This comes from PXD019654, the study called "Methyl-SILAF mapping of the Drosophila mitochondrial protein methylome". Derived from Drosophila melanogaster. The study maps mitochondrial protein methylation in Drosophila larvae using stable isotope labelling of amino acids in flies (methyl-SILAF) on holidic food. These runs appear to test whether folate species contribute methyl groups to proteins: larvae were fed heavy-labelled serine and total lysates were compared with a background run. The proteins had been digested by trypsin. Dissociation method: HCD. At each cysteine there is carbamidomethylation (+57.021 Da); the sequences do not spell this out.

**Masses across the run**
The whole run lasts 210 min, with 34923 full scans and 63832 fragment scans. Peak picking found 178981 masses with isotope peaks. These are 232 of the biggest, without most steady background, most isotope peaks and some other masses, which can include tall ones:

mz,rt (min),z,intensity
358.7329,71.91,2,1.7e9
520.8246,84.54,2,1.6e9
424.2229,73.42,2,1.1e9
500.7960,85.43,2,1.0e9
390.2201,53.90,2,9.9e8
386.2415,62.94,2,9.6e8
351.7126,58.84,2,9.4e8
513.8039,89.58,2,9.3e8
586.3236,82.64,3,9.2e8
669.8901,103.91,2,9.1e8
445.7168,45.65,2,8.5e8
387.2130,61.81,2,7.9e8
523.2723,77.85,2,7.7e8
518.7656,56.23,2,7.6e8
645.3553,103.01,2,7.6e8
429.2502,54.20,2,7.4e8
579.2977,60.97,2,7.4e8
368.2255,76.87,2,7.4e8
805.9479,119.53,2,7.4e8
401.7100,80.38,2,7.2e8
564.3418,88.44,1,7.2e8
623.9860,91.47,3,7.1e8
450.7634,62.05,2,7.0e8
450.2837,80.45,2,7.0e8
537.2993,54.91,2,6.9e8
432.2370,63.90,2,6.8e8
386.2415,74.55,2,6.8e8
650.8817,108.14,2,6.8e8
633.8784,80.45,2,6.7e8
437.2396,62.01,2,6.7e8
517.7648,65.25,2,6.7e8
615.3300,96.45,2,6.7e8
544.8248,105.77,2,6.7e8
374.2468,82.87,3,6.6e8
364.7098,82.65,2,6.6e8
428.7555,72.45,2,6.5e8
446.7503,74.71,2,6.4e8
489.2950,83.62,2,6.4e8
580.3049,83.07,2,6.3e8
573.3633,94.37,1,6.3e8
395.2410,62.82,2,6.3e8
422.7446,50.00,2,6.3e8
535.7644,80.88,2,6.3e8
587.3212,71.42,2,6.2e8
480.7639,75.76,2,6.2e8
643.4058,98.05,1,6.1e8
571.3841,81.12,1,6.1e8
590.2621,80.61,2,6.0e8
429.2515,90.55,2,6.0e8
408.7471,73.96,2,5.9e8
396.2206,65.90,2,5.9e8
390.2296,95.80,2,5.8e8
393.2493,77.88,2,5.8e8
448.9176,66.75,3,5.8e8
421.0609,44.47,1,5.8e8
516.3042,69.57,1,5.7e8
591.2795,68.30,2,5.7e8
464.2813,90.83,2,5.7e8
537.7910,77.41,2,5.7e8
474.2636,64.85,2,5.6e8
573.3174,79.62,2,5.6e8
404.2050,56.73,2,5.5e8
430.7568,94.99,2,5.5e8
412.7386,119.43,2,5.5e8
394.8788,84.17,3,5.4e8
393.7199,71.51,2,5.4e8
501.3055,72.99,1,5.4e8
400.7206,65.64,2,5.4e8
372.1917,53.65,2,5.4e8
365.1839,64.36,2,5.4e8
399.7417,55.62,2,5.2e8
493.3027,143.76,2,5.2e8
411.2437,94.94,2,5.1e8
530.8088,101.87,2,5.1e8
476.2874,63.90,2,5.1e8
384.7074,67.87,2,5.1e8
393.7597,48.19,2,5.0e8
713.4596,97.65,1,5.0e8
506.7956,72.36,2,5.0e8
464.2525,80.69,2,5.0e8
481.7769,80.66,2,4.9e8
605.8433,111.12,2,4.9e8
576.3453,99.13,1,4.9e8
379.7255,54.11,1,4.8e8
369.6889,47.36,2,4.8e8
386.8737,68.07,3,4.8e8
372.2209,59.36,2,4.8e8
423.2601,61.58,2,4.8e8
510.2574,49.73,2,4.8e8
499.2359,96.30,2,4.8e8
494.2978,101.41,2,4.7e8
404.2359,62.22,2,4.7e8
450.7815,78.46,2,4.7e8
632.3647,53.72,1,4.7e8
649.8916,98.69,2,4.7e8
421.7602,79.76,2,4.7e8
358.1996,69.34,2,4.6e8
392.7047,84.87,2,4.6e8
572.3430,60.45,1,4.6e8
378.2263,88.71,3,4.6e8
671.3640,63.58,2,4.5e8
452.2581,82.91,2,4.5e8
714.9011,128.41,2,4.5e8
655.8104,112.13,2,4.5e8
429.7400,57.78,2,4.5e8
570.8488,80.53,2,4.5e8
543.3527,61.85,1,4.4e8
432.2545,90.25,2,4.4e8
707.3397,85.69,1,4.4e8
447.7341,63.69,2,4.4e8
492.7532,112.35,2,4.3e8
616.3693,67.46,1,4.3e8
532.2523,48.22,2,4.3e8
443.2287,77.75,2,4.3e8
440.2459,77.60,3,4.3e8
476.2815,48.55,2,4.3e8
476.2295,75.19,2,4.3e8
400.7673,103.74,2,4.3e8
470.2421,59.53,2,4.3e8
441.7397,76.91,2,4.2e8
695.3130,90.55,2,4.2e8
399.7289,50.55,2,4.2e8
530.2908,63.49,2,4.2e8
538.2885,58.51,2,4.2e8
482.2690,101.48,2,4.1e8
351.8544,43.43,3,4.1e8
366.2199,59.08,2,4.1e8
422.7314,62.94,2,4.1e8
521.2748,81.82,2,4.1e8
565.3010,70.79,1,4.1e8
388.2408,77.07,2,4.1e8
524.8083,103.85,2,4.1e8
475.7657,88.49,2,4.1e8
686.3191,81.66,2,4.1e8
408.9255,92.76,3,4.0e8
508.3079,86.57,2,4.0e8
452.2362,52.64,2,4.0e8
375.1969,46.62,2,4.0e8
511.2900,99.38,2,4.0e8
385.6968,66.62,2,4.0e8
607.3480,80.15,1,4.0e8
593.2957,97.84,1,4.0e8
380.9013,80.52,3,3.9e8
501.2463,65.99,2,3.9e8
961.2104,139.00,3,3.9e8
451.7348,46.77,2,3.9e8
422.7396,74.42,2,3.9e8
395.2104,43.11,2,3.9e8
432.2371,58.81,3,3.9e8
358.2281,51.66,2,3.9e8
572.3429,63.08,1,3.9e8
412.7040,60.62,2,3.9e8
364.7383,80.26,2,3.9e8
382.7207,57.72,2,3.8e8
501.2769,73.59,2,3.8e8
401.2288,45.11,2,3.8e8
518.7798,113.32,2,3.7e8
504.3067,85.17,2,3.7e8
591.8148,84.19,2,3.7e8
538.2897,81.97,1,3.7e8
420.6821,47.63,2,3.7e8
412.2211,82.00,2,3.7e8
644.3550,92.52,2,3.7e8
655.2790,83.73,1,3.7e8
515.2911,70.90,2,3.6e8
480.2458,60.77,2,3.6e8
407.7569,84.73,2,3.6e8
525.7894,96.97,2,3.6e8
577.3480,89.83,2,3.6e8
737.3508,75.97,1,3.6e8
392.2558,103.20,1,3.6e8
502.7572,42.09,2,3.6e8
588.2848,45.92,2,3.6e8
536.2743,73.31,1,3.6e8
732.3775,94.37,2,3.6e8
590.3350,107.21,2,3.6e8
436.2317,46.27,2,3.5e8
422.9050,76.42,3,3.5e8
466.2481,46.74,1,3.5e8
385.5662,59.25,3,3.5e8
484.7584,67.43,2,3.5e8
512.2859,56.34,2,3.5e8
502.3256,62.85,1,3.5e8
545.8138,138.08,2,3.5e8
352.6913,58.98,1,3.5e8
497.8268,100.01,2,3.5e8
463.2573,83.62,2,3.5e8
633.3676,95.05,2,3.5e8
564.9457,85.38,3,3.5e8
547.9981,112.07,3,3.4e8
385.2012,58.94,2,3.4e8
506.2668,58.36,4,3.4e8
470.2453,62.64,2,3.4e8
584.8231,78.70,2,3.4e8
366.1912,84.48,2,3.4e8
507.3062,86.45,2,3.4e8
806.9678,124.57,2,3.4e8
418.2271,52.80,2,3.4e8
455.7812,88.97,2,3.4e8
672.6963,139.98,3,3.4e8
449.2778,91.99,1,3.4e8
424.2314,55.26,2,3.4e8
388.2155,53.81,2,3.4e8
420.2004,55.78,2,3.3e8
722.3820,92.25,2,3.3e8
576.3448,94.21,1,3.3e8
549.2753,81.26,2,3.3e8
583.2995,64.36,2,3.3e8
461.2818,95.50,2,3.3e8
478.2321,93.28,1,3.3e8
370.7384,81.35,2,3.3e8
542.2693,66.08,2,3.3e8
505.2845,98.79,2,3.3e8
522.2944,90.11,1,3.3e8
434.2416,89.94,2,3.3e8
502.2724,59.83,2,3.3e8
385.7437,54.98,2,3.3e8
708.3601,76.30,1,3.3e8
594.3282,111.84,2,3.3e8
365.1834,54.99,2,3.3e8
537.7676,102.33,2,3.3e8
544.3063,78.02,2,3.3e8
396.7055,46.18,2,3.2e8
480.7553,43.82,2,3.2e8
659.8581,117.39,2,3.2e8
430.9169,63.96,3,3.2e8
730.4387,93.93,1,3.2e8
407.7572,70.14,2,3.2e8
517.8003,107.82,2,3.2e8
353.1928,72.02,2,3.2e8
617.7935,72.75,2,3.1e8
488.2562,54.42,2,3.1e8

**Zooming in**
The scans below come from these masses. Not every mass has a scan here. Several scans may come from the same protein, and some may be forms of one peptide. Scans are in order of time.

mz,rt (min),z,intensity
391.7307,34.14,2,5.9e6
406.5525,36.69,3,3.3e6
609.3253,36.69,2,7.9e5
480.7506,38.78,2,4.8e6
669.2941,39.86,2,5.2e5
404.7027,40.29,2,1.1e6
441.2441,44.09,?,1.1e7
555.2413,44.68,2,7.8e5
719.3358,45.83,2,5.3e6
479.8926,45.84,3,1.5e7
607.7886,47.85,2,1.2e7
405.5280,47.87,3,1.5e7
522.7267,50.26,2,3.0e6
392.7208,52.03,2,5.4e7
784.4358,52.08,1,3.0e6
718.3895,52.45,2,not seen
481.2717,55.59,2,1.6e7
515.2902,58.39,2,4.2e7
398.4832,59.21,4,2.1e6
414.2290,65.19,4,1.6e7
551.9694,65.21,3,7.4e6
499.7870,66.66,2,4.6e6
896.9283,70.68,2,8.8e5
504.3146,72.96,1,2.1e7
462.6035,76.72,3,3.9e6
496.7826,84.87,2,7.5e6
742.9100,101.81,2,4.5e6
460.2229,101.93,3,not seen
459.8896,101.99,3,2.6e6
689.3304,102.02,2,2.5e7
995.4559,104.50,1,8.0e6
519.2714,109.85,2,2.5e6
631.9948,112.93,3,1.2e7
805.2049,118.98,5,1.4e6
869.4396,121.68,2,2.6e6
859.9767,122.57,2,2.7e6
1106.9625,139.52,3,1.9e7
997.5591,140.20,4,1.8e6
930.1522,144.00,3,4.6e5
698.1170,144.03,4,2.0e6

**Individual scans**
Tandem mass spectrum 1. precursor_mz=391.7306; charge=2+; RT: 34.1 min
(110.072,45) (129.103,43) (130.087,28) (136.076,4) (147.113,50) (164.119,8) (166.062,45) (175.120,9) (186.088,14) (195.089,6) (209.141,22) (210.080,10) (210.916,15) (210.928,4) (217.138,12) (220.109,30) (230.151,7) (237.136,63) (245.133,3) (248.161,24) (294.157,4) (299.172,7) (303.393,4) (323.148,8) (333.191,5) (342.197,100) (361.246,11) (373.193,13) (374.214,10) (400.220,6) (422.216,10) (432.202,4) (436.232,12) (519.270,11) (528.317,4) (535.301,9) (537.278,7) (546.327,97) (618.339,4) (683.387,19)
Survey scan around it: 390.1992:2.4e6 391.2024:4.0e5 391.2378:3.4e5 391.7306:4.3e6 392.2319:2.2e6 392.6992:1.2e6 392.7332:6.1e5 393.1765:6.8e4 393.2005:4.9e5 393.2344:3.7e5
Top candidate: VHGQLTK, confident, 99%
From: Carnitine palmitoyltransferase 2 (CPT2, Q9VZW7)
Fragment ions:
342.197 → y6²⁺
546.327 → y5
237.136 → b2
147.113 → y1
110.072 → H immonium
129.103 → y1-H2O
130.087 → y1-NH3
248.161 → y2
209.141 → a2
683.387 → y6
186.088 → int. GQ
436.232 → int. HGQL
361.246 → y3
422.216 → b4
535.301 → b5
323.148 → int. HGQ
230.151 → y2-H2O
299.172 → int. GQL
195.089 → int. HG
400.220 → int. GQLT
333.191 → y6-H2O²⁺
528.317 → y5-H2O
294.157 → b3
618.339 → b6-H2O

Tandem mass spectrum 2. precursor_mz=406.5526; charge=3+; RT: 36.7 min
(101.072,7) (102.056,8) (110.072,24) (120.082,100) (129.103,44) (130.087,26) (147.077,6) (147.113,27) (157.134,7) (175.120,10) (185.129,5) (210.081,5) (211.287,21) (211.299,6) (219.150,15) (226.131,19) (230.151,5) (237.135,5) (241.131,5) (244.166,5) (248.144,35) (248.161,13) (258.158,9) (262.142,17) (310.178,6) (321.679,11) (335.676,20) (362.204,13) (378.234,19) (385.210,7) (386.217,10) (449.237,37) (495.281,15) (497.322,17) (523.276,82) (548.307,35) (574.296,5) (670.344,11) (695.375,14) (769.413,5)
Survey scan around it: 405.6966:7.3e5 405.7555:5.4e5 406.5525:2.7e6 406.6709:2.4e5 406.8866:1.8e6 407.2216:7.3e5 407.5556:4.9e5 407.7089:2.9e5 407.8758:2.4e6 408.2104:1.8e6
Top candidate: TRQHFVSNTK, confident, 99%
From: Carnitine palmitoyltransferase 2 (CPT2, Q9VZW7)
Fragment ions:
120.082 → F immonium
523.276 → b4
129.103 → y1-H2O
449.237 → y4
548.307 → y5
147.113 → y1
130.087 → y1-NH3
110.072 → H immonium
335.676 → b5²⁺
262.142 → b4²⁺
495.281 → a4
695.375 → y6
362.204 → y3
248.161 → y2
670.344 → b5
386.217 → b3
258.158 → b2
101.072 → Q immonium
385.210 → b6²⁺
241.131 → b2-NH3
230.151 → y2-H2O
769.413 → b6

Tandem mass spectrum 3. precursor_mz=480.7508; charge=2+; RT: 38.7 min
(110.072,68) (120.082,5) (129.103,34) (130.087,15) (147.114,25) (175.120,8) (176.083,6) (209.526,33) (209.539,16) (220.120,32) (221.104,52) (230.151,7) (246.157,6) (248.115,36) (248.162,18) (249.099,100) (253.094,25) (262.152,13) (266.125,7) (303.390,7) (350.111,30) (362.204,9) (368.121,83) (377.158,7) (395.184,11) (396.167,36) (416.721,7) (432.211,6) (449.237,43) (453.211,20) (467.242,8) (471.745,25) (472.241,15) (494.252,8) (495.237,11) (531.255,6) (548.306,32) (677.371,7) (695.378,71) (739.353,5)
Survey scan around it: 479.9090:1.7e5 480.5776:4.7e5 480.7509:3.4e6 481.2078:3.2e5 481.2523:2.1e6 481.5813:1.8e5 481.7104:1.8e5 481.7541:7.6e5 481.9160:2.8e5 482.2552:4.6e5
Against scan 2, the neutral mass is about 257.15 Da lighter. The peaks in common include scan 2's y1, y2, y3, y4, y5 and y6. Shifted by that mass: scan 2's b4 to 266.125 (b2 here).
Top candidate: QHFVSNTK, confident, 99%
From: Carnitine palmitoyltransferase 2 (CPT2, Q9VZW7)
Fragment ions:
249.099 → b2-NH3
695.378 → y6
110.072 → H immonium
449.237 → y4
396.167 → b3-NH3
248.115 → b2-H2O
129.103 → y1-H2O
548.306 → y5
471.745 → precursor-H2O²⁺
147.114 → y1
248.162 → y2
130.087 → y1-NH3
472.241 → precursor-NH3²⁺
395.184 → b3-H2O
495.237 → b4-NH3
362.204 → y3
494.252 → b4-H2O
266.125 → b2
230.151 → y2-H2O
416.721 → y7²⁺
677.371 → y6-H2O
432.211 → y4-NH3
120.082 → F immonium

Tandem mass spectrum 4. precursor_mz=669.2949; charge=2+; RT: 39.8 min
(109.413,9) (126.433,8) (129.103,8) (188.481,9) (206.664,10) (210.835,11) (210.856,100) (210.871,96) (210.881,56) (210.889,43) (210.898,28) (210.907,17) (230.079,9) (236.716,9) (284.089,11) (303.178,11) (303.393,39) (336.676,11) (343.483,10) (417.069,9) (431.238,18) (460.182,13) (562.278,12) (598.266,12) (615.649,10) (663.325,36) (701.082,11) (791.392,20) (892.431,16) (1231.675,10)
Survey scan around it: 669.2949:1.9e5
Top candidate: EDGGSTQTMQQR, confident, 99%
From: LD05679p (Lipt1, Q8SX78)
Fragment ions:
663.325 → y5
791.392 → y6
431.238 → y3
892.431 → y7
562.278 → y4
303.178 → y2
284.089 → b3-H2O

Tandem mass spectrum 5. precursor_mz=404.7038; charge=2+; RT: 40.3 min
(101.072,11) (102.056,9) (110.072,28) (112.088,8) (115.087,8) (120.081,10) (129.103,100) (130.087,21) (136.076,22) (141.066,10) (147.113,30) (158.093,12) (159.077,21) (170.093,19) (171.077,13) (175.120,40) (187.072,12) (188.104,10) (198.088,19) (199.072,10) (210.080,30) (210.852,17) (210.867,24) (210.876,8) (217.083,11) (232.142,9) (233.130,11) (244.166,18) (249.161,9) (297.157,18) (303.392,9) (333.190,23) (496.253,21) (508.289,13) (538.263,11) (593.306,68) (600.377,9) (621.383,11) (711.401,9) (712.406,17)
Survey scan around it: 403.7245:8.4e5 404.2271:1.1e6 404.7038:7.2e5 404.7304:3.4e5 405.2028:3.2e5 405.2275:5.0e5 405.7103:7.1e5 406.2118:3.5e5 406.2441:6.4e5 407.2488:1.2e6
Top candidate: QSPYTGR, confident, 99%
From: GEO10172p1 (mRpS18C, Q9VA81)
Fragment ions:
593.306 → y5
175.120 → y1
333.190 → y3
136.076 → Y immonium
496.253 → y4
198.088 → b2-H2O
297.157 → y5²⁺
158.093 → y1-NH3
101.072 → a1
199.072 → b2-NH3
188.104 → a2
232.142 → y2
112.088 → R-NH3 immonium

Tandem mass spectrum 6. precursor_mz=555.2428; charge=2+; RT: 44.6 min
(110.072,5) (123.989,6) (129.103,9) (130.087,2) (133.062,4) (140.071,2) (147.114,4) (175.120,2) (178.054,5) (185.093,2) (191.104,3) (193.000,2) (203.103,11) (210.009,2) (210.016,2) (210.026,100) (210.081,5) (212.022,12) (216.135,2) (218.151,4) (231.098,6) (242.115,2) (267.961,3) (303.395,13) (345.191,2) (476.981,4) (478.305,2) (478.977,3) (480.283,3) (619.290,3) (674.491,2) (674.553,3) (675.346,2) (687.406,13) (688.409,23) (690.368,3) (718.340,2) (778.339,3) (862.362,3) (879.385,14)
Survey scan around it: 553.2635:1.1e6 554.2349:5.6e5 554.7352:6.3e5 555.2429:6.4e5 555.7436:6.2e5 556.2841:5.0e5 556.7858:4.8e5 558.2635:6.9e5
Top candidate: TETMRPCTN, leaning, 80%
From: Carnitine palmitoyltransferase 2 (CPT2, Q9VZW7), if the peptide is right
Fragment ions:
879.385 → y7
203.103 → a2
231.098 → b2
133.062 → y1
778.339 → y6
862.362 → y7-NH3
619.290 → b5

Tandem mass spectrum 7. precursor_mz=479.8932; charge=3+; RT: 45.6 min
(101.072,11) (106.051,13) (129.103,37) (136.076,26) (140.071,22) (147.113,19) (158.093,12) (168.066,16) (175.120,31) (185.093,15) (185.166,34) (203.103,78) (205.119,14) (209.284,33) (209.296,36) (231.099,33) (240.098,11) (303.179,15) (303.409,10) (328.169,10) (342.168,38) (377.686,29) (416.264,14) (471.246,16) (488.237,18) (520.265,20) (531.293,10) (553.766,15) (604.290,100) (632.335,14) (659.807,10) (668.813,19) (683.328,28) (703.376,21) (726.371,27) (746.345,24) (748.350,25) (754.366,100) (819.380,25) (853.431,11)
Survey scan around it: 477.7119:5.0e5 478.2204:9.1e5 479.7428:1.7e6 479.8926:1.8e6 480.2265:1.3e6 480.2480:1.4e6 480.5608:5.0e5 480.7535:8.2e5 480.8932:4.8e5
Top candidate: TETMRPCTNATR, confident, 99%
From: Carnitine palmitoyltransferase 2 (CPT2, Q9VZW7)
Fragment ions:
604.290 → y10²⁺
203.103 → a2
231.099 → b2
175.120 → y1
819.380 → y7
668.813 → y11²⁺
553.766 → y9²⁺
158.093 → y1-NH3
659.807 → y11-H2O²⁺

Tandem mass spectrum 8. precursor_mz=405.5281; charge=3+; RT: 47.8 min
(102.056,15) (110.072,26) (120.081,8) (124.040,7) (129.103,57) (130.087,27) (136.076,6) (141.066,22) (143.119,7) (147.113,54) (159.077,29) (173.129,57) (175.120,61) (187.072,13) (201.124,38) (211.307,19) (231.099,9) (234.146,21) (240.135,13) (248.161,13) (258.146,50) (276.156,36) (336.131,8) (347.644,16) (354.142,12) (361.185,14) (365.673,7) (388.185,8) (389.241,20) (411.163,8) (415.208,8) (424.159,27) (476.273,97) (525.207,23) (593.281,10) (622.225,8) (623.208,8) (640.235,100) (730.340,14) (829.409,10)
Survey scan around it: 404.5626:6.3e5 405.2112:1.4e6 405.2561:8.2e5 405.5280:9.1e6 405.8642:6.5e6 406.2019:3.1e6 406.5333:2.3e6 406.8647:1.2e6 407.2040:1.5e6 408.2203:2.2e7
Top candidate: DTHGNDVSLEK, confident, 99%
From: Glutathione peroxidase (CG12013, Q86NS7)
Fragment ions:
640.235 → b6
476.273 → y4
173.129 → int. SL-CO
129.103 → y1-H2O
147.113 → y1
258.146 → y2-H2O
201.124 → int. SL
276.156 → y2
130.087 → y1-NH3
424.159 → int. HGND
110.072 → H immonium
525.207 → b5
389.241 → y3
102.056 → E immonium
354.142 → b3
623.208 → b6-NH3
336.131 → b3-H2O
622.225 → b6-H2O
411.163 → b4

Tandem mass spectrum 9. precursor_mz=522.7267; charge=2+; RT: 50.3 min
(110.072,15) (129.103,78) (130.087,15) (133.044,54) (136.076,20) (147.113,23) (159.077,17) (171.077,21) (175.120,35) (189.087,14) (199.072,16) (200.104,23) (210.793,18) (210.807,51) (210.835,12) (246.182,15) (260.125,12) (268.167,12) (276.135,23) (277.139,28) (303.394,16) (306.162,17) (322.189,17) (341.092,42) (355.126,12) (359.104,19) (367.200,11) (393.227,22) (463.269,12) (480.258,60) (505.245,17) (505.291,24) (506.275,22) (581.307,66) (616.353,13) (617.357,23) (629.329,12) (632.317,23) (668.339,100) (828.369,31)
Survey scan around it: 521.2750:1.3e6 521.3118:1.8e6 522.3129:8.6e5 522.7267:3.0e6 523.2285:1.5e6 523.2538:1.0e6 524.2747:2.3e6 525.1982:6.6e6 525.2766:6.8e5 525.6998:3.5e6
Top candidate: ESCSTSAFR, confident, 99%
From: Carnitine palmitoyltransferase 2 (CPT2, Q9VZW7)
Fragment ions:
668.339 → y6
581.307 → y5
480.258 → y4
133.044 → C(cam) immonium
175.120 → y1
828.369 → y7
393.227 → y3
359.104 → b3-H2O
322.189 → y2
199.072 → b2-H2O
189.087 → a2
260.125 → int. TSA

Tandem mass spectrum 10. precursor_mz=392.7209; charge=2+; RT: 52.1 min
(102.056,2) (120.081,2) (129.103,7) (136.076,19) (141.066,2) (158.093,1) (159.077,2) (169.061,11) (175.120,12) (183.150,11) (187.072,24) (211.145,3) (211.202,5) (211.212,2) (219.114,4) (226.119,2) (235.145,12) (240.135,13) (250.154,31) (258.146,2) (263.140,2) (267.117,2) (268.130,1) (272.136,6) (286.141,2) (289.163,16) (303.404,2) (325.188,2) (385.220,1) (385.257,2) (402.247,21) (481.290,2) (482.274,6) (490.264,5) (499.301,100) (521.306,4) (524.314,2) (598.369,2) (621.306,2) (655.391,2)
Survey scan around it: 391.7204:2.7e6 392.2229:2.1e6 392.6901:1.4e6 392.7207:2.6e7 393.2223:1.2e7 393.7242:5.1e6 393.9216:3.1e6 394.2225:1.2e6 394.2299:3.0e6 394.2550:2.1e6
Top candidate: EGVPINR, confident, 99%
From: Glutathione peroxidase (CG12013, Q86NS7)
Fragment ions:
499.301 → y4
250.154 → y4²⁺
187.072 → b2
402.247 → y3
289.163 → y2
175.120 → y1
183.150 → int. PI-CO
169.061 → b2-H2O
482.274 → y4-NH3
272.136 → y2-NH3
211.145 → int. PI
655.391 → y6
102.056 → a1
159.077 → a2
598.369 → y5
325.188 → int. PIN
258.146 → a3
481.290 → y4-H2O
286.141 → b3
158.093 → y1-NH3
268.130 → b3-H2O
385.220 → y3-NH3

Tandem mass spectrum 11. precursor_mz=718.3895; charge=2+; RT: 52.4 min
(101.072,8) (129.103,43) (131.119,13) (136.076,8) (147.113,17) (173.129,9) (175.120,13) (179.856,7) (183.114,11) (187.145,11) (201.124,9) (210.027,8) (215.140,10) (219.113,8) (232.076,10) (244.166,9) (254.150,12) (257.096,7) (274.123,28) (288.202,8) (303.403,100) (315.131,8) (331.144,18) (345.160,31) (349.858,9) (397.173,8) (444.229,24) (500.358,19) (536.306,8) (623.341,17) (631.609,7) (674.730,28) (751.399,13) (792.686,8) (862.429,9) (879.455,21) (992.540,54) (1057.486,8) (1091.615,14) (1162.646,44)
Top candidate: ICAVIQQSSSSKK, fairly confident, 90%
From: Carnitine palmitoyltransferase 2 (CPT2, Q9VZW7)
Fragment ions:
992.540 → y9
1162.646 → y11
129.103 → y1-H2O
345.160 → b3
274.123 → b2
444.229 → b4
879.455 → y8
331.144 → int. CAV
623.341 → y6
147.113 → y1
1091.615 → y10
751.399 → y7
232.076 → int. CA
862.429 → y8-NH3
101.072 → Q immonium
536.306 → y5

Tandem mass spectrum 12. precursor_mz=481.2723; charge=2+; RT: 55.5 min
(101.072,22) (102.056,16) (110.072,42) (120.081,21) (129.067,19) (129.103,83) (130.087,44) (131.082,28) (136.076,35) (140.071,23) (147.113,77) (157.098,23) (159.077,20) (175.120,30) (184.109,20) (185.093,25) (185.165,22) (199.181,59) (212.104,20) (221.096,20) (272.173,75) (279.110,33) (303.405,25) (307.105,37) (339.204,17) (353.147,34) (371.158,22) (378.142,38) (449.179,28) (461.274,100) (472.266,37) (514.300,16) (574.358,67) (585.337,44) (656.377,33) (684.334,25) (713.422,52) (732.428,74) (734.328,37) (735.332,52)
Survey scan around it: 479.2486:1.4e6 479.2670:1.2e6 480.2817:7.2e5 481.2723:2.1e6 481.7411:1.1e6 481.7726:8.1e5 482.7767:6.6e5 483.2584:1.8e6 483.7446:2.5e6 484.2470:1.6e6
Top candidate: QTGTLGSGIK, fairly confident, 90%
From: Glutathione peroxidase (CG12013, Q86NS7)
Fragment ions:
461.274 → y5
129.103 → y1-H2O
147.113 → y1
732.428 → y8
574.358 → y6
130.087 → y1-NH3
472.266 → precursor-H2O²⁺
684.334 → b8-H2O
371.158 → b4-NH3
101.072 → a1
212.104 → b2-H2O

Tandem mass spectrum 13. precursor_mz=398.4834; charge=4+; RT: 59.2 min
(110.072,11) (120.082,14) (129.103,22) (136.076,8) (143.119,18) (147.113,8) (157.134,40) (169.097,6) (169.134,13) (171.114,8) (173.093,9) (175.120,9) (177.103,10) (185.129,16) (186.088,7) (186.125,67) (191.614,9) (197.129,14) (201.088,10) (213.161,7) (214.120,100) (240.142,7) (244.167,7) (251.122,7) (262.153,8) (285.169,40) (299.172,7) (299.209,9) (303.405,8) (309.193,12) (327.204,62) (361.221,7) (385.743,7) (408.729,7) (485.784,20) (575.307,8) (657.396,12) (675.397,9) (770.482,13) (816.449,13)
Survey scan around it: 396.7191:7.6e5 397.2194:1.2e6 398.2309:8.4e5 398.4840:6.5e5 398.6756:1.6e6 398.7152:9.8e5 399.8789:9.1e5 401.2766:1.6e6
Top candidate: RQPPPVVPDSEIKK isolated at M+1, fairly confident, 85%
From: LD05679p (Lipt1, Q8SX78)
Fragment ions:
285.169 → b2
129.103 → y1-H2O
816.449 → y7
191.614 → b3²⁺
675.397 → b6
147.113 → y1
408.729 → y7²⁺
240.142 → b4²⁺

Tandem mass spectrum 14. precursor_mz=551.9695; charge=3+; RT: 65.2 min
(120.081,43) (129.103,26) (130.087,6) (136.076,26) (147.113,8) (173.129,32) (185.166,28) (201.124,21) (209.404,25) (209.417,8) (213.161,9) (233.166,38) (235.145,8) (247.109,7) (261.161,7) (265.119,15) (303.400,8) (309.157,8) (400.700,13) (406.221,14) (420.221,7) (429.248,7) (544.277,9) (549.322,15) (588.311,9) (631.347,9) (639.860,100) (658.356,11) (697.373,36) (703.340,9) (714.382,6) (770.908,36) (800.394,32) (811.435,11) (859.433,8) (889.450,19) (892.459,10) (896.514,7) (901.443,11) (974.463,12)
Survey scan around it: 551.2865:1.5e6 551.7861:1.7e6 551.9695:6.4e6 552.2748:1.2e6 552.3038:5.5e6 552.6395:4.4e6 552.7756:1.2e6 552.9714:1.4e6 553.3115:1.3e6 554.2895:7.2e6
Top candidate: LFDPERPVRPHKY, fairly confident, 90%
From: GEO10172p1 (mRpS18C, Q9VA81)
Fragment ions:
639.860 → y10²⁺
120.081 → F immonium
233.166 → a2
770.908 → y12²⁺
697.373 → y11²⁺
136.076 → Y immonium
631.347 → y10-NH3²⁺
896.514 → y7
261.161 → b2

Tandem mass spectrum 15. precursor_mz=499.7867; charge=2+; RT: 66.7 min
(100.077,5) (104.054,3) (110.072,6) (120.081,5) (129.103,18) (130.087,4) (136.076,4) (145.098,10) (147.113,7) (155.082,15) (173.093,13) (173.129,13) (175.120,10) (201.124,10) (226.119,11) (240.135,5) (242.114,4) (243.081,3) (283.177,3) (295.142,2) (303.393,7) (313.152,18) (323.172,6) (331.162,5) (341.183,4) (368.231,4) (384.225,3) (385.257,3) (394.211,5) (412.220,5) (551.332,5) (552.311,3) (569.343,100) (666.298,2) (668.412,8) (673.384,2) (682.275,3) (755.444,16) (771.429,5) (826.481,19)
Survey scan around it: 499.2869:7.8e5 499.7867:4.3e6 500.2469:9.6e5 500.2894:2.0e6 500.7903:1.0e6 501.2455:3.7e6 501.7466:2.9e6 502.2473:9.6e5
Top candidate: ATASVPSPIR, confident, 99%
From: LD05679p (Lipt1, Q8SX78)
Fragment ions:
569.343 → y5
826.481 → y8
313.152 → b4-H2O
755.444 → y7
155.082 → b2-H2O
173.093 → b2
226.119 → b3-H2O
175.120 → y1
145.098 → a2
668.412 → y6
412.220 → b5-H2O
551.332 → y5-H2O
331.162 → b4
368.231 → y3-NH3
552.311 → y5-NH3
385.257 → y3

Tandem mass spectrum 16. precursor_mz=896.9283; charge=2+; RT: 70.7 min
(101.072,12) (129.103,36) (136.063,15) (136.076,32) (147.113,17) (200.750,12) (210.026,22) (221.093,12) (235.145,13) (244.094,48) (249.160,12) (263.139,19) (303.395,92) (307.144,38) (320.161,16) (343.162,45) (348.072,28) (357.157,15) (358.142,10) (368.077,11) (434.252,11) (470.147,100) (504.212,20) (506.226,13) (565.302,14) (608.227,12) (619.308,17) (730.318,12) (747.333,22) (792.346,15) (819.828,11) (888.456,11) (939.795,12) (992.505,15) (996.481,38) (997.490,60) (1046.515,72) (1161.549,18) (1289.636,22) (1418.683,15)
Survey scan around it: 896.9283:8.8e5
Top candidate: NPYEKDPQQCILCK, fairly confident, 90%
From: GEO10172p1 (mRpS18C, Q9VA81)
Fragment ions:
1046.515 → y8
307.144 → y2
129.103 → y1-H2O
136.076 → Y immonium
747.333 → b6
1289.636 → y10
504.212 → b4
1161.549 → y9
147.113 → y1
357.157 → b3-H2O
1418.683 → y11
101.072 → Q immonium
358.142 → b3-NH3

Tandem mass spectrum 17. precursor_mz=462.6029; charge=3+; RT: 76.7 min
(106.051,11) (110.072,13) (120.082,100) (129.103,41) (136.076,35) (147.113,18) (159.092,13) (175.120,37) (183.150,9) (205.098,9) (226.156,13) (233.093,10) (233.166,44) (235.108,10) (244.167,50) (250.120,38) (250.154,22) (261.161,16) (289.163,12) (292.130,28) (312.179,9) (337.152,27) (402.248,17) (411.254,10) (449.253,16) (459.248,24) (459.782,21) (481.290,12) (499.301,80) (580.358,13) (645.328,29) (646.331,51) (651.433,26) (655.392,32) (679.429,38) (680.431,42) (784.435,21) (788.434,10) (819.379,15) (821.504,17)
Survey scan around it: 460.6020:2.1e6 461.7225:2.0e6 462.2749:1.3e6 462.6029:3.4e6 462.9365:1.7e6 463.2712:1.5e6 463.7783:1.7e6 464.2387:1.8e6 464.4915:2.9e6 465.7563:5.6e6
Compared with scan 10, this peptide measures about 601.36 Da heavier. The peaks in common include that scan's y1, y2, y3, y4, y4²⁺ and y6. Shifted by that mass: that scan's b2 to 788.434 (b7 here).
Top candidate: FLVNKEGVPINR, confident, 99%
From: Glutathione peroxidase (CG12013, Q86NS7)
Fragment ions:
120.082 → F immonium
499.301 → y4
233.166 → a2
175.120 → y1
655.392 → y6
250.154 → y4²⁺
784.435 → y7
402.248 → y3
261.161 → b2
481.290 → y4-H2O
289.163 → y2
788.434 → b7

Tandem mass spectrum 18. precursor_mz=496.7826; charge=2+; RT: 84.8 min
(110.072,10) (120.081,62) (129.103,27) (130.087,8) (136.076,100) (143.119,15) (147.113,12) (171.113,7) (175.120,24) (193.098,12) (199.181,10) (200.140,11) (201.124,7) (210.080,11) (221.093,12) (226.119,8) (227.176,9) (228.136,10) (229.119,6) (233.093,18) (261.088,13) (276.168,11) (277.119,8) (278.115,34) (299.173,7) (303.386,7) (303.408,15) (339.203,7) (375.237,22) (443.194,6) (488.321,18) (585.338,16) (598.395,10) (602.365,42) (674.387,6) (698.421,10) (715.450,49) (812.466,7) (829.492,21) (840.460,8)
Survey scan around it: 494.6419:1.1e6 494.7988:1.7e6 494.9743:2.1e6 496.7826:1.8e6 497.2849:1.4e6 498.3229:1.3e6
Top candidate: YNLNIVTR, confident, 99%
From: LD05679p (Lipt1, Q8SX78)
Fragment ions:
136.076 → Y immonium
715.450 → y6
602.365 → y5
278.115 → b2
175.120 → y1
375.237 → y3
829.492 → y7
488.321 → y4
585.338 → y5-NH3
261.088 → b2-NH3
276.168 → y2
200.140 → int. NL-CO
228.136 → int. NL
698.421 → y6-NH3
812.466 → y7-NH3
201.124 → int. VT

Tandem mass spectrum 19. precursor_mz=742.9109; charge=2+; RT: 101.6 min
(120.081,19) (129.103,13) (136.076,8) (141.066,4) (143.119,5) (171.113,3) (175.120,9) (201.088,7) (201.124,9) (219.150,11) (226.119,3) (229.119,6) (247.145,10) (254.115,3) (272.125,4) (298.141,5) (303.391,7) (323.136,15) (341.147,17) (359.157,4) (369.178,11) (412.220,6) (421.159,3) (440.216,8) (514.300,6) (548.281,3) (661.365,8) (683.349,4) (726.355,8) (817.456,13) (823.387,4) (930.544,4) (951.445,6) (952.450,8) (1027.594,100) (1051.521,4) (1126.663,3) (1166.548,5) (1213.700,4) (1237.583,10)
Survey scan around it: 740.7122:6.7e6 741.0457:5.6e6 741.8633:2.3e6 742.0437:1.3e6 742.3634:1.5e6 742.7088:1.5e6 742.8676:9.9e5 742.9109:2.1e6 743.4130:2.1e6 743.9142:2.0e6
Top candidate: EAASVPLGVLTSGQR, confident, 99%
From: Carnitine palmitoyltransferase 2 (CPT2, Q9VZW7)
Fragment ions:
1027.594 → y10
341.147 → b4-H2O
817.456 → y8
175.120 → y1
661.365 → y6
440.216 → b5-H2O
201.088 → b2
514.300 → y10²⁺
143.119 → int. LG-CO
359.157 → b4
930.544 → y9
272.125 → b3
1213.700 → y12
548.281 → y5
254.115 → b3-H2O
1126.663 → y11
171.113 → int. LG

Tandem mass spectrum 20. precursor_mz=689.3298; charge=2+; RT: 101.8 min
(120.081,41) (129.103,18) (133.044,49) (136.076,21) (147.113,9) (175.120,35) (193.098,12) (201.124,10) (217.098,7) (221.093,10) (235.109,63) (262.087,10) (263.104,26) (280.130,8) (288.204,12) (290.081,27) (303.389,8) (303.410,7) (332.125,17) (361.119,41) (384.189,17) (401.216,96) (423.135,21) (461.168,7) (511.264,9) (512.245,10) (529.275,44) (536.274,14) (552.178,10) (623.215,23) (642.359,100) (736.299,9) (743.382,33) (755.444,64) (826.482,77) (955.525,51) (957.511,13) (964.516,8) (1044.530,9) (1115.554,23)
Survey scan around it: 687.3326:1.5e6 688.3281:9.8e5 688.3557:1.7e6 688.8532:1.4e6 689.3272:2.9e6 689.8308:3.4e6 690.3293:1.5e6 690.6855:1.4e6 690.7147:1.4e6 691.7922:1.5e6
Top candidate: DFCEAILQPER, confident, 99%
From: Carnitine palmitoyltransferase 2 (CPT2, Q9VZW7)
Fragment ions:
642.359 → y5
401.216 → y3
826.482 → y7
755.444 → y6
235.109 → a2
955.525 → y8
133.044 → C(cam) immonium
529.275 → y4
361.119 → int. CEA
120.081 → F immonium
175.120 → y1
290.081 → int. CE
263.104 → b2
623.215 → b5
1115.554 → y9
423.135 → b3
384.189 → y3-NH3
552.178 → b4
262.087 → int. CE-CO
512.245 → y4-NH3
511.264 → y4-H2O
736.299 → b6

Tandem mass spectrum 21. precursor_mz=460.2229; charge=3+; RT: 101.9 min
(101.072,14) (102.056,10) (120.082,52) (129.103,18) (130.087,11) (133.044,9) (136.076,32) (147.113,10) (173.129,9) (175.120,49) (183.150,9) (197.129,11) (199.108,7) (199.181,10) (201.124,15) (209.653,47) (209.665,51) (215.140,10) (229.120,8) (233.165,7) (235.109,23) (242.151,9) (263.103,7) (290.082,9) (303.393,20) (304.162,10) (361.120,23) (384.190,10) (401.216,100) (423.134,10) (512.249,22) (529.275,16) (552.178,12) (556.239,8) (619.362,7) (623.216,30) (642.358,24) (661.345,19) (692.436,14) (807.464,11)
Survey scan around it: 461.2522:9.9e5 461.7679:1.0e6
Top candidate: DFCEAILQPER isolated at M+1, confident, 99%
From: Carnitine palmitoyltransferase 2 (CPT2, Q9VZW7)
Fragment ions:
401.216 → y3
120.082 → F immonium
175.120 → y1
623.216 → b5
642.358 → y5
235.109 → a2
361.120 → int. CEA
512.249 → y4-NH3
529.275 → y4
101.072 → Q immonium
552.178 → b4
423.134 → b3
384.190 → y3-NH3
102.056 → E immonium
304.162 → y2
290.082 → int. CE
242.151 → int. LQ
133.044 → C(cam) immonium
263.103 → b2

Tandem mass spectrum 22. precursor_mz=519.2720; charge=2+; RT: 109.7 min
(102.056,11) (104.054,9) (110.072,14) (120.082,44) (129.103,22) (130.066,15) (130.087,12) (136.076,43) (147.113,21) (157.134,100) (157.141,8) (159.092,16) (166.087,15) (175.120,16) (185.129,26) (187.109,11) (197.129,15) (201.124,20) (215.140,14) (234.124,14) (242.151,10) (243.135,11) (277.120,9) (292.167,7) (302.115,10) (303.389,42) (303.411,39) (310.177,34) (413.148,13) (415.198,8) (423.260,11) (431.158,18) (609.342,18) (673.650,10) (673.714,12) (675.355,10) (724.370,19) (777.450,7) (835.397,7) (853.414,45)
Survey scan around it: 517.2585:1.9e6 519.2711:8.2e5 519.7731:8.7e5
Top candidate: ALEDWLYK, confident, 99%
From: LD05679p (Lipt1, Q8SX78)
Fragment ions:
157.134 → a2
853.414 → y6
136.076 → Y immonium
310.177 → y2
185.129 → b2
129.103 → y1-H2O
147.113 → y1
724.370 → y5
431.158 → int. EDW
609.342 → y4
159.092 → W immonium
215.140 → int. LE-CO
413.148 → int. EDW-H2O
130.087 → y1-NH3
423.260 → y3
243.135 → int. LE
102.056 → E immonium
302.115 → int. DW
415.198 → int. DWL
835.397 → y6-H2O
292.167 → y2-H2O

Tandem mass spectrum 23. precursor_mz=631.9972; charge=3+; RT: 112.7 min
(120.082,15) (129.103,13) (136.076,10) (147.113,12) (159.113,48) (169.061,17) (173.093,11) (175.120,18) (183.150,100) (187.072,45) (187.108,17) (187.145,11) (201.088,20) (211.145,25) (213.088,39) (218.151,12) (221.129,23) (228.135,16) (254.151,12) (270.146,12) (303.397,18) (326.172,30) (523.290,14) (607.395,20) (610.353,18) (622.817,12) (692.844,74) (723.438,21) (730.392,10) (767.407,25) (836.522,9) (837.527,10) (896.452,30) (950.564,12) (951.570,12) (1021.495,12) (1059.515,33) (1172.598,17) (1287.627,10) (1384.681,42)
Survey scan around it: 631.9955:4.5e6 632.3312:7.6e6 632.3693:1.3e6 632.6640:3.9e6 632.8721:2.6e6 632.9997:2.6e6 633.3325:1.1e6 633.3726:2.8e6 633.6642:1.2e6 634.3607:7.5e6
Top candidate: EGIPIPDLYETEAYKR, confident, 99%
From: Carnitine palmitoyltransferase 2 (CPT2, Q9VZW7)
Fragment ions:
692.844 → y11²⁺
187.072 → b2
1384.681 → y11
1059.515 → y8
896.452 → y7
326.172 → int. IPD
767.407 → y6
175.120 → y1
169.061 → b2-H2O
1172.598 → y9
1287.627 → y10
136.076 → Y immonium

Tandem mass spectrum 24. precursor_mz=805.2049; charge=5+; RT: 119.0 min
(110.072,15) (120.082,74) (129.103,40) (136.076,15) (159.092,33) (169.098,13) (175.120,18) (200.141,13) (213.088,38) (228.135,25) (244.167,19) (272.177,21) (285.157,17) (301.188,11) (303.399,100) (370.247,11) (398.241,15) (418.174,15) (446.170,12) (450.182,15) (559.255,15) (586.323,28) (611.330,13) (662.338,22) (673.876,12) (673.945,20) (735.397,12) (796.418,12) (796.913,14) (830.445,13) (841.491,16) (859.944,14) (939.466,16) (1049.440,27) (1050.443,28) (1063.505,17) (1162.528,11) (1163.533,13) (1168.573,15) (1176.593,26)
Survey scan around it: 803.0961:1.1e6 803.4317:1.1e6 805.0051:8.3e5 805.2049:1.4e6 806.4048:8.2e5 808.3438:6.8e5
Top candidate: DTLKQPFVSTETVHTPAEGDFSNVRPINFEIDDATK isolated at M+3, tentative, 55%
From: Carnitine palmitoyltransferase 2 (CPT2, Q9VZW7), if the peptide is right
Fragment ions:
120.082 → F immonium
129.103 → y1-H2O
586.323 → b5
662.338 → y6
110.072 → H immonium
859.944 → y15²⁺
830.445 → b7
301.188 → y3-H2O
370.247 → int. LKQ

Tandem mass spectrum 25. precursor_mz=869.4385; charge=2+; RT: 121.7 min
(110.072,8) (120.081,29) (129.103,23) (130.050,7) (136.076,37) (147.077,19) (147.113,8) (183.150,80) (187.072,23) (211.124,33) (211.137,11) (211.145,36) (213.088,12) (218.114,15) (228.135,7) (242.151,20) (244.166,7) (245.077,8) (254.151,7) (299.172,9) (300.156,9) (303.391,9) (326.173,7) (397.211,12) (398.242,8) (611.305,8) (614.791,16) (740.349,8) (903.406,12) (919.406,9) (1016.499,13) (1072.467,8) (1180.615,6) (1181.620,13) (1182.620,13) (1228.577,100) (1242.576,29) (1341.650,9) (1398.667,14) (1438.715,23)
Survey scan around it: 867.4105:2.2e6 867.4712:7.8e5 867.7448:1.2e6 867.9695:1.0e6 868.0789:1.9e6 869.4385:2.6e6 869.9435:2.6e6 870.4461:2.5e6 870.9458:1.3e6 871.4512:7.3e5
Compared with scan 23, this peptide measures about 156.11 Da lighter. Shared peaks include that scan's b2. Shifted by that mass: scan 23's y6 to 611.305 (y5 here), y7 to 740.349 (y6 here), y8 to 903.406 (y7 here), y9 to 1016.499 (y8 here), y11 to 1228.577 (y10 here).
Top candidate: EGIPIPDLYETEAYK, confident, 99%
From: Carnitine palmitoyltransferase 2 (CPT2, Q9VZW7)
Fragment ions:
1228.577 → y10
136.076 → Y immonium
1438.715 → y12
187.072 → b2
129.103 → y1-H2O
614.791 → y10²⁺
1016.499 → y8
903.406 → y7
397.211 → b4
300.156 → b3
611.305 → y5
147.113 → y1
740.349 → y6
326.173 → int. IPD

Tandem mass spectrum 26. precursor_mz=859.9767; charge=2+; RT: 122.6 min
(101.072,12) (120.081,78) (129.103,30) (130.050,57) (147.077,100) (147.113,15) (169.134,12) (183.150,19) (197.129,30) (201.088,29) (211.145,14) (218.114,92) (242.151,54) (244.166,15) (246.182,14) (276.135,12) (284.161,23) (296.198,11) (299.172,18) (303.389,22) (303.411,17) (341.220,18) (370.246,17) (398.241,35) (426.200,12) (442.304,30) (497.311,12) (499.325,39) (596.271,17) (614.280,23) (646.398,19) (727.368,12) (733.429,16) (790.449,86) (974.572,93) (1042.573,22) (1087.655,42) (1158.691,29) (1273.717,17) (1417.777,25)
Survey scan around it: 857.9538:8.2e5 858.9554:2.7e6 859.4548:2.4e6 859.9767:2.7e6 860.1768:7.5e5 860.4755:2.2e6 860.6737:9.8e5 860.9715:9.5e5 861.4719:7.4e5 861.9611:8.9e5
Top candidate: STLGSDALLAGSFGPVVK, confident, 99%
From: Carnitine palmitoyltransferase 2 (CPT2, Q9VZW7)
Fragment ions:
974.572 → y10
790.449 → y8
120.081 → F immonium
242.151 → int. LAG
1087.655 → y11
499.325 → y5
442.304 → y4
129.103 → y1-H2O
197.129 → int. PV
1158.691 → y12
1417.777 → y15
284.161 → b3-H2O
614.280 → b7-H2O
646.398 → y6
1273.717 → y13
733.429 → y7
147.113 → y1
246.182 → y2
727.368 → b8-H2O
169.134 → int. PV-CO
296.198 → int. PVV

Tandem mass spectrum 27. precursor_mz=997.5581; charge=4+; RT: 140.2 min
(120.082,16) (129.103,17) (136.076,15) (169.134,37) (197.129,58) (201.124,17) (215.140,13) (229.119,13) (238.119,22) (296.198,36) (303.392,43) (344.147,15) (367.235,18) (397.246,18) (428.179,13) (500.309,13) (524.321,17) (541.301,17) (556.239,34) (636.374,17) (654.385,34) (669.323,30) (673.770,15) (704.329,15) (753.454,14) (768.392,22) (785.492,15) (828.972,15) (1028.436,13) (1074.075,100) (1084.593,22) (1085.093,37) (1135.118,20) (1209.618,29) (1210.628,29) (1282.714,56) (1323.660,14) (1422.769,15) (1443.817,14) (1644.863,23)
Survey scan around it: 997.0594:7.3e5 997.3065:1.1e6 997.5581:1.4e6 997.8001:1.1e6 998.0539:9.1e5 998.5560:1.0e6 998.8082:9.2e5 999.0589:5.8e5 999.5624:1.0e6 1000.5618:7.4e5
Top candidate: EIGIQLPQSDQLVPVVTPLQGKPYNEENLNGILGALK isolated at M+2, fairly confident, 90%
From: LD05679p (Lipt1, Q8SX78)
Fragment ions:
1282.714 → y24²⁺
1085.093 → y20²⁺ iso1
296.198 → int. VPV
556.239 → int. PQSDQ
654.385 → b6
669.323 → int. PQSDQL
1210.628 → b11 iso1
1209.618 → b11
1644.863 → y15
1084.593 → y20²⁺
1135.118 → y21²⁺
397.246 → int. PVVT
524.321 → int. PLQGK
636.374 → b6-H2O
541.301 → b5
129.103 → y1-H2O
1422.769 → b26²⁺
136.076 → Y immonium
785.492 → y8
1443.817 → y27-H2O²⁺
428.179 → int. PQSD
215.140 → a2

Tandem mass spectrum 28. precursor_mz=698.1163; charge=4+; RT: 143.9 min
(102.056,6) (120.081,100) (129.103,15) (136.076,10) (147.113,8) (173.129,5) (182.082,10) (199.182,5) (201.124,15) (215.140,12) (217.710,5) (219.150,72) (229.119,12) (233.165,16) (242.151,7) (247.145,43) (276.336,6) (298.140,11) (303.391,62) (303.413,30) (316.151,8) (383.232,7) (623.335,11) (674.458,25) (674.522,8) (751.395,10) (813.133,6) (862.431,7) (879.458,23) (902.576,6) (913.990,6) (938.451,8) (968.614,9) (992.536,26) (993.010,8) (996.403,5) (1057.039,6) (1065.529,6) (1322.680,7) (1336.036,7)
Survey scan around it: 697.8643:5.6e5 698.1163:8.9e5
Top candidate: VFIDSLESAFDKICAVIQQSSSSKK isolated at M+2, fairly confident, 90%
From: Carnitine palmitoyltransferase 2 (CPT2, Q9VZW7)
Fragment ions:
120.081 → F immonium
219.150 → a2
247.145 → b2
992.536 → y9
879.458 → y8
129.103 → y1-H2O
201.124 → int. SL
229.119 → int. ID
298.140 → int. IDS-H2O
623.335 → y6
751.395 → y7
316.151 → int. IDS
147.113 → y1
1322.680 → y12
242.151 → int. IQ
862.431 → y8-NH3
102.056 → E immonium
1057.039 → y19²⁺
173.129 → int. SL-CO

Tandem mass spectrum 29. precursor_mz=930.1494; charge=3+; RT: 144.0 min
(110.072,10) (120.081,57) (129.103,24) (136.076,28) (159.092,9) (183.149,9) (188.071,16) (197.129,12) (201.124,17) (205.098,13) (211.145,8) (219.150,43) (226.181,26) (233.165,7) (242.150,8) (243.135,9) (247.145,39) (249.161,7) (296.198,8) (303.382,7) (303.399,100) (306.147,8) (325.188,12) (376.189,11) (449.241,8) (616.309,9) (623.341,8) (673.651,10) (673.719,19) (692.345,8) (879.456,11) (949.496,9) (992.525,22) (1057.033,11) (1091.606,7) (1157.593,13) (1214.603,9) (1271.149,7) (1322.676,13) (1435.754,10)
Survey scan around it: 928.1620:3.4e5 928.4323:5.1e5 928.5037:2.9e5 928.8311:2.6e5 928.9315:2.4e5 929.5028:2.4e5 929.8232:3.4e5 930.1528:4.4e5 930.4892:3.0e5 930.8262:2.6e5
Top candidate: VFIDSLESAFDKICAVIQQSSSSKK isolated at M+1, fairly confident, 90%
From: Carnitine palmitoyltransferase 2 (CPT2, Q9VZW7)
Fragment ions:
120.081 → F immonium
219.150 → a2
247.145 → b2
129.103 → y1-H2O
992.525 → y9
1322.676 → y12
879.456 → y8
376.189 → int. FID
1057.033 → y19²⁺
1435.754 → y13
1214.603 → y22²⁺
306.147 → int. SAF
623.341 → y6
1271.149 → y23²⁺
1091.606 → y10

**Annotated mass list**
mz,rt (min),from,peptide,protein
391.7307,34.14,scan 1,VHGQLTK,CPT2
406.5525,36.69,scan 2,TRQHFVSNTK,CPT2
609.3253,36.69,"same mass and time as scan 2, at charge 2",TRQHFVSNTK,CPT2
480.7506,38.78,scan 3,QHFVSNTK,CPT2
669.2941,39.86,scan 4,EDGGSTQTMQQR,Lipt1
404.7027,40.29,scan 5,QSPYTGR,mRpS18C
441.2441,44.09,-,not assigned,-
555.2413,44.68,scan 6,TETMRPCTN (uncertain),"CPT2, if the peptide is right"
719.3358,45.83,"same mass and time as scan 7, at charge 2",TETMRPCTNATR,CPT2
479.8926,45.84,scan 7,TETMRPCTNATR,CPT2
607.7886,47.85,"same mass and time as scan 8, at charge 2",DTHGNDVSLEK,Glutathione peroxidase (Q86NS7)
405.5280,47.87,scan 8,DTHGNDVSLEK,Glutathione peroxidase (Q86NS7)
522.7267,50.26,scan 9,ESCSTSAFR,CPT2
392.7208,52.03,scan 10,EGVPINR,Glutathione peroxidase (Q86NS7)
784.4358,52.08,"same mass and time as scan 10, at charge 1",EGVPINR,Glutathione peroxidase (Q86NS7)
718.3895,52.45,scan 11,ICAVIQQSSSSKK,CPT2
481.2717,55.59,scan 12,QTGTLGSGIK,Glutathione peroxidase (Q86NS7)
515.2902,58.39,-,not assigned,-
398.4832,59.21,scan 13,RQPPPVVPDSEIKK isolated at M+1,Lipt1
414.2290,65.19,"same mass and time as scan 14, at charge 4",LFDPERPVRPHKY,mRpS18C
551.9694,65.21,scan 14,LFDPERPVRPHKY,mRpS18C
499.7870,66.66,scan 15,ATASVPSPIR,Lipt1
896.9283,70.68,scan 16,NPYEKDPQQCILCK,mRpS18C
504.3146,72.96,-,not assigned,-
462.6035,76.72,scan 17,FLVNKEGVPINR,Glutathione peroxidase (Q86NS7)
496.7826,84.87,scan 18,YNLNIVTR,Lipt1
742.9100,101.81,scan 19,EAASVPLGVLTSGQR,CPT2
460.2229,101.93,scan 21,DFCEAILQPER isolated at M+1,CPT2
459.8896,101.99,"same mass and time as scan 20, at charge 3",DFCEAILQPER,CPT2
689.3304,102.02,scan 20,DFCEAILQPER,CPT2
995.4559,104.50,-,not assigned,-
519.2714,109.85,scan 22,ALEDWLYK,Lipt1
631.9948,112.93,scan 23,EGIPIPDLYETEAYKR,CPT2
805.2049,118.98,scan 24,DTLKQPFVSTETVHTPAEGDFSNVRPINFEIDDATK isolated at M+3 (uncertain),"CPT2, if the peptide is right"
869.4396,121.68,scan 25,EGIPIPDLYETEAYK,CPT2
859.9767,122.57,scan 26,STLGSDALLAGSFGPVVK,CPT2
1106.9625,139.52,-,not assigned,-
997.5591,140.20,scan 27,EIGIQLPQSDQLVPVVTPLQGKPYNEENLNGILGALK isolated at M+2,Lipt1
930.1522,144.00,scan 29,VFIDSLESAFDKICAVIQQSSSSKK isolated at M+1,CPT2
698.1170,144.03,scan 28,VFIDSLESAFDKICAVIQQSSSSKK isolated at M+2,CPT2

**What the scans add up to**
- Scans 1, 2, 3, 7, 9, 11, 19, 20, 21, 23, 25, 26, 28 and 29: 12 peptides of Carnitine palmitoyltransferase 2 (CPT2, Q9VZW7). These scans cover residues 280-294, 300-309, 493-501, 505-527, 545-551, 573-588, 597-614 and 643-667 of its 667 residues. Scans 6 and 24 may belong here too.
- Scans 4, 13, 15, 18, 22 and 27: 6 peptides of LD05679p (Lipt1, Q8SX78). These scans cover residues 45-58, 73-80, 155-162, 229-238, 269-280 and 345-381 of its 396 residues.
- Scans 5, 14 and 16: 3 peptides of GEO10172p1 (mRpS18C, Q9VA81). These scans cover residues 47-60, 77-83 and 128-140 of its 140 residues.
- Scans 8, 10, 12 and 17: 4 peptides of Glutathione peroxidase (CG12013, Q86NS7). These scans cover residues 89-99, 194-203 and 209-220 of its 238 residues.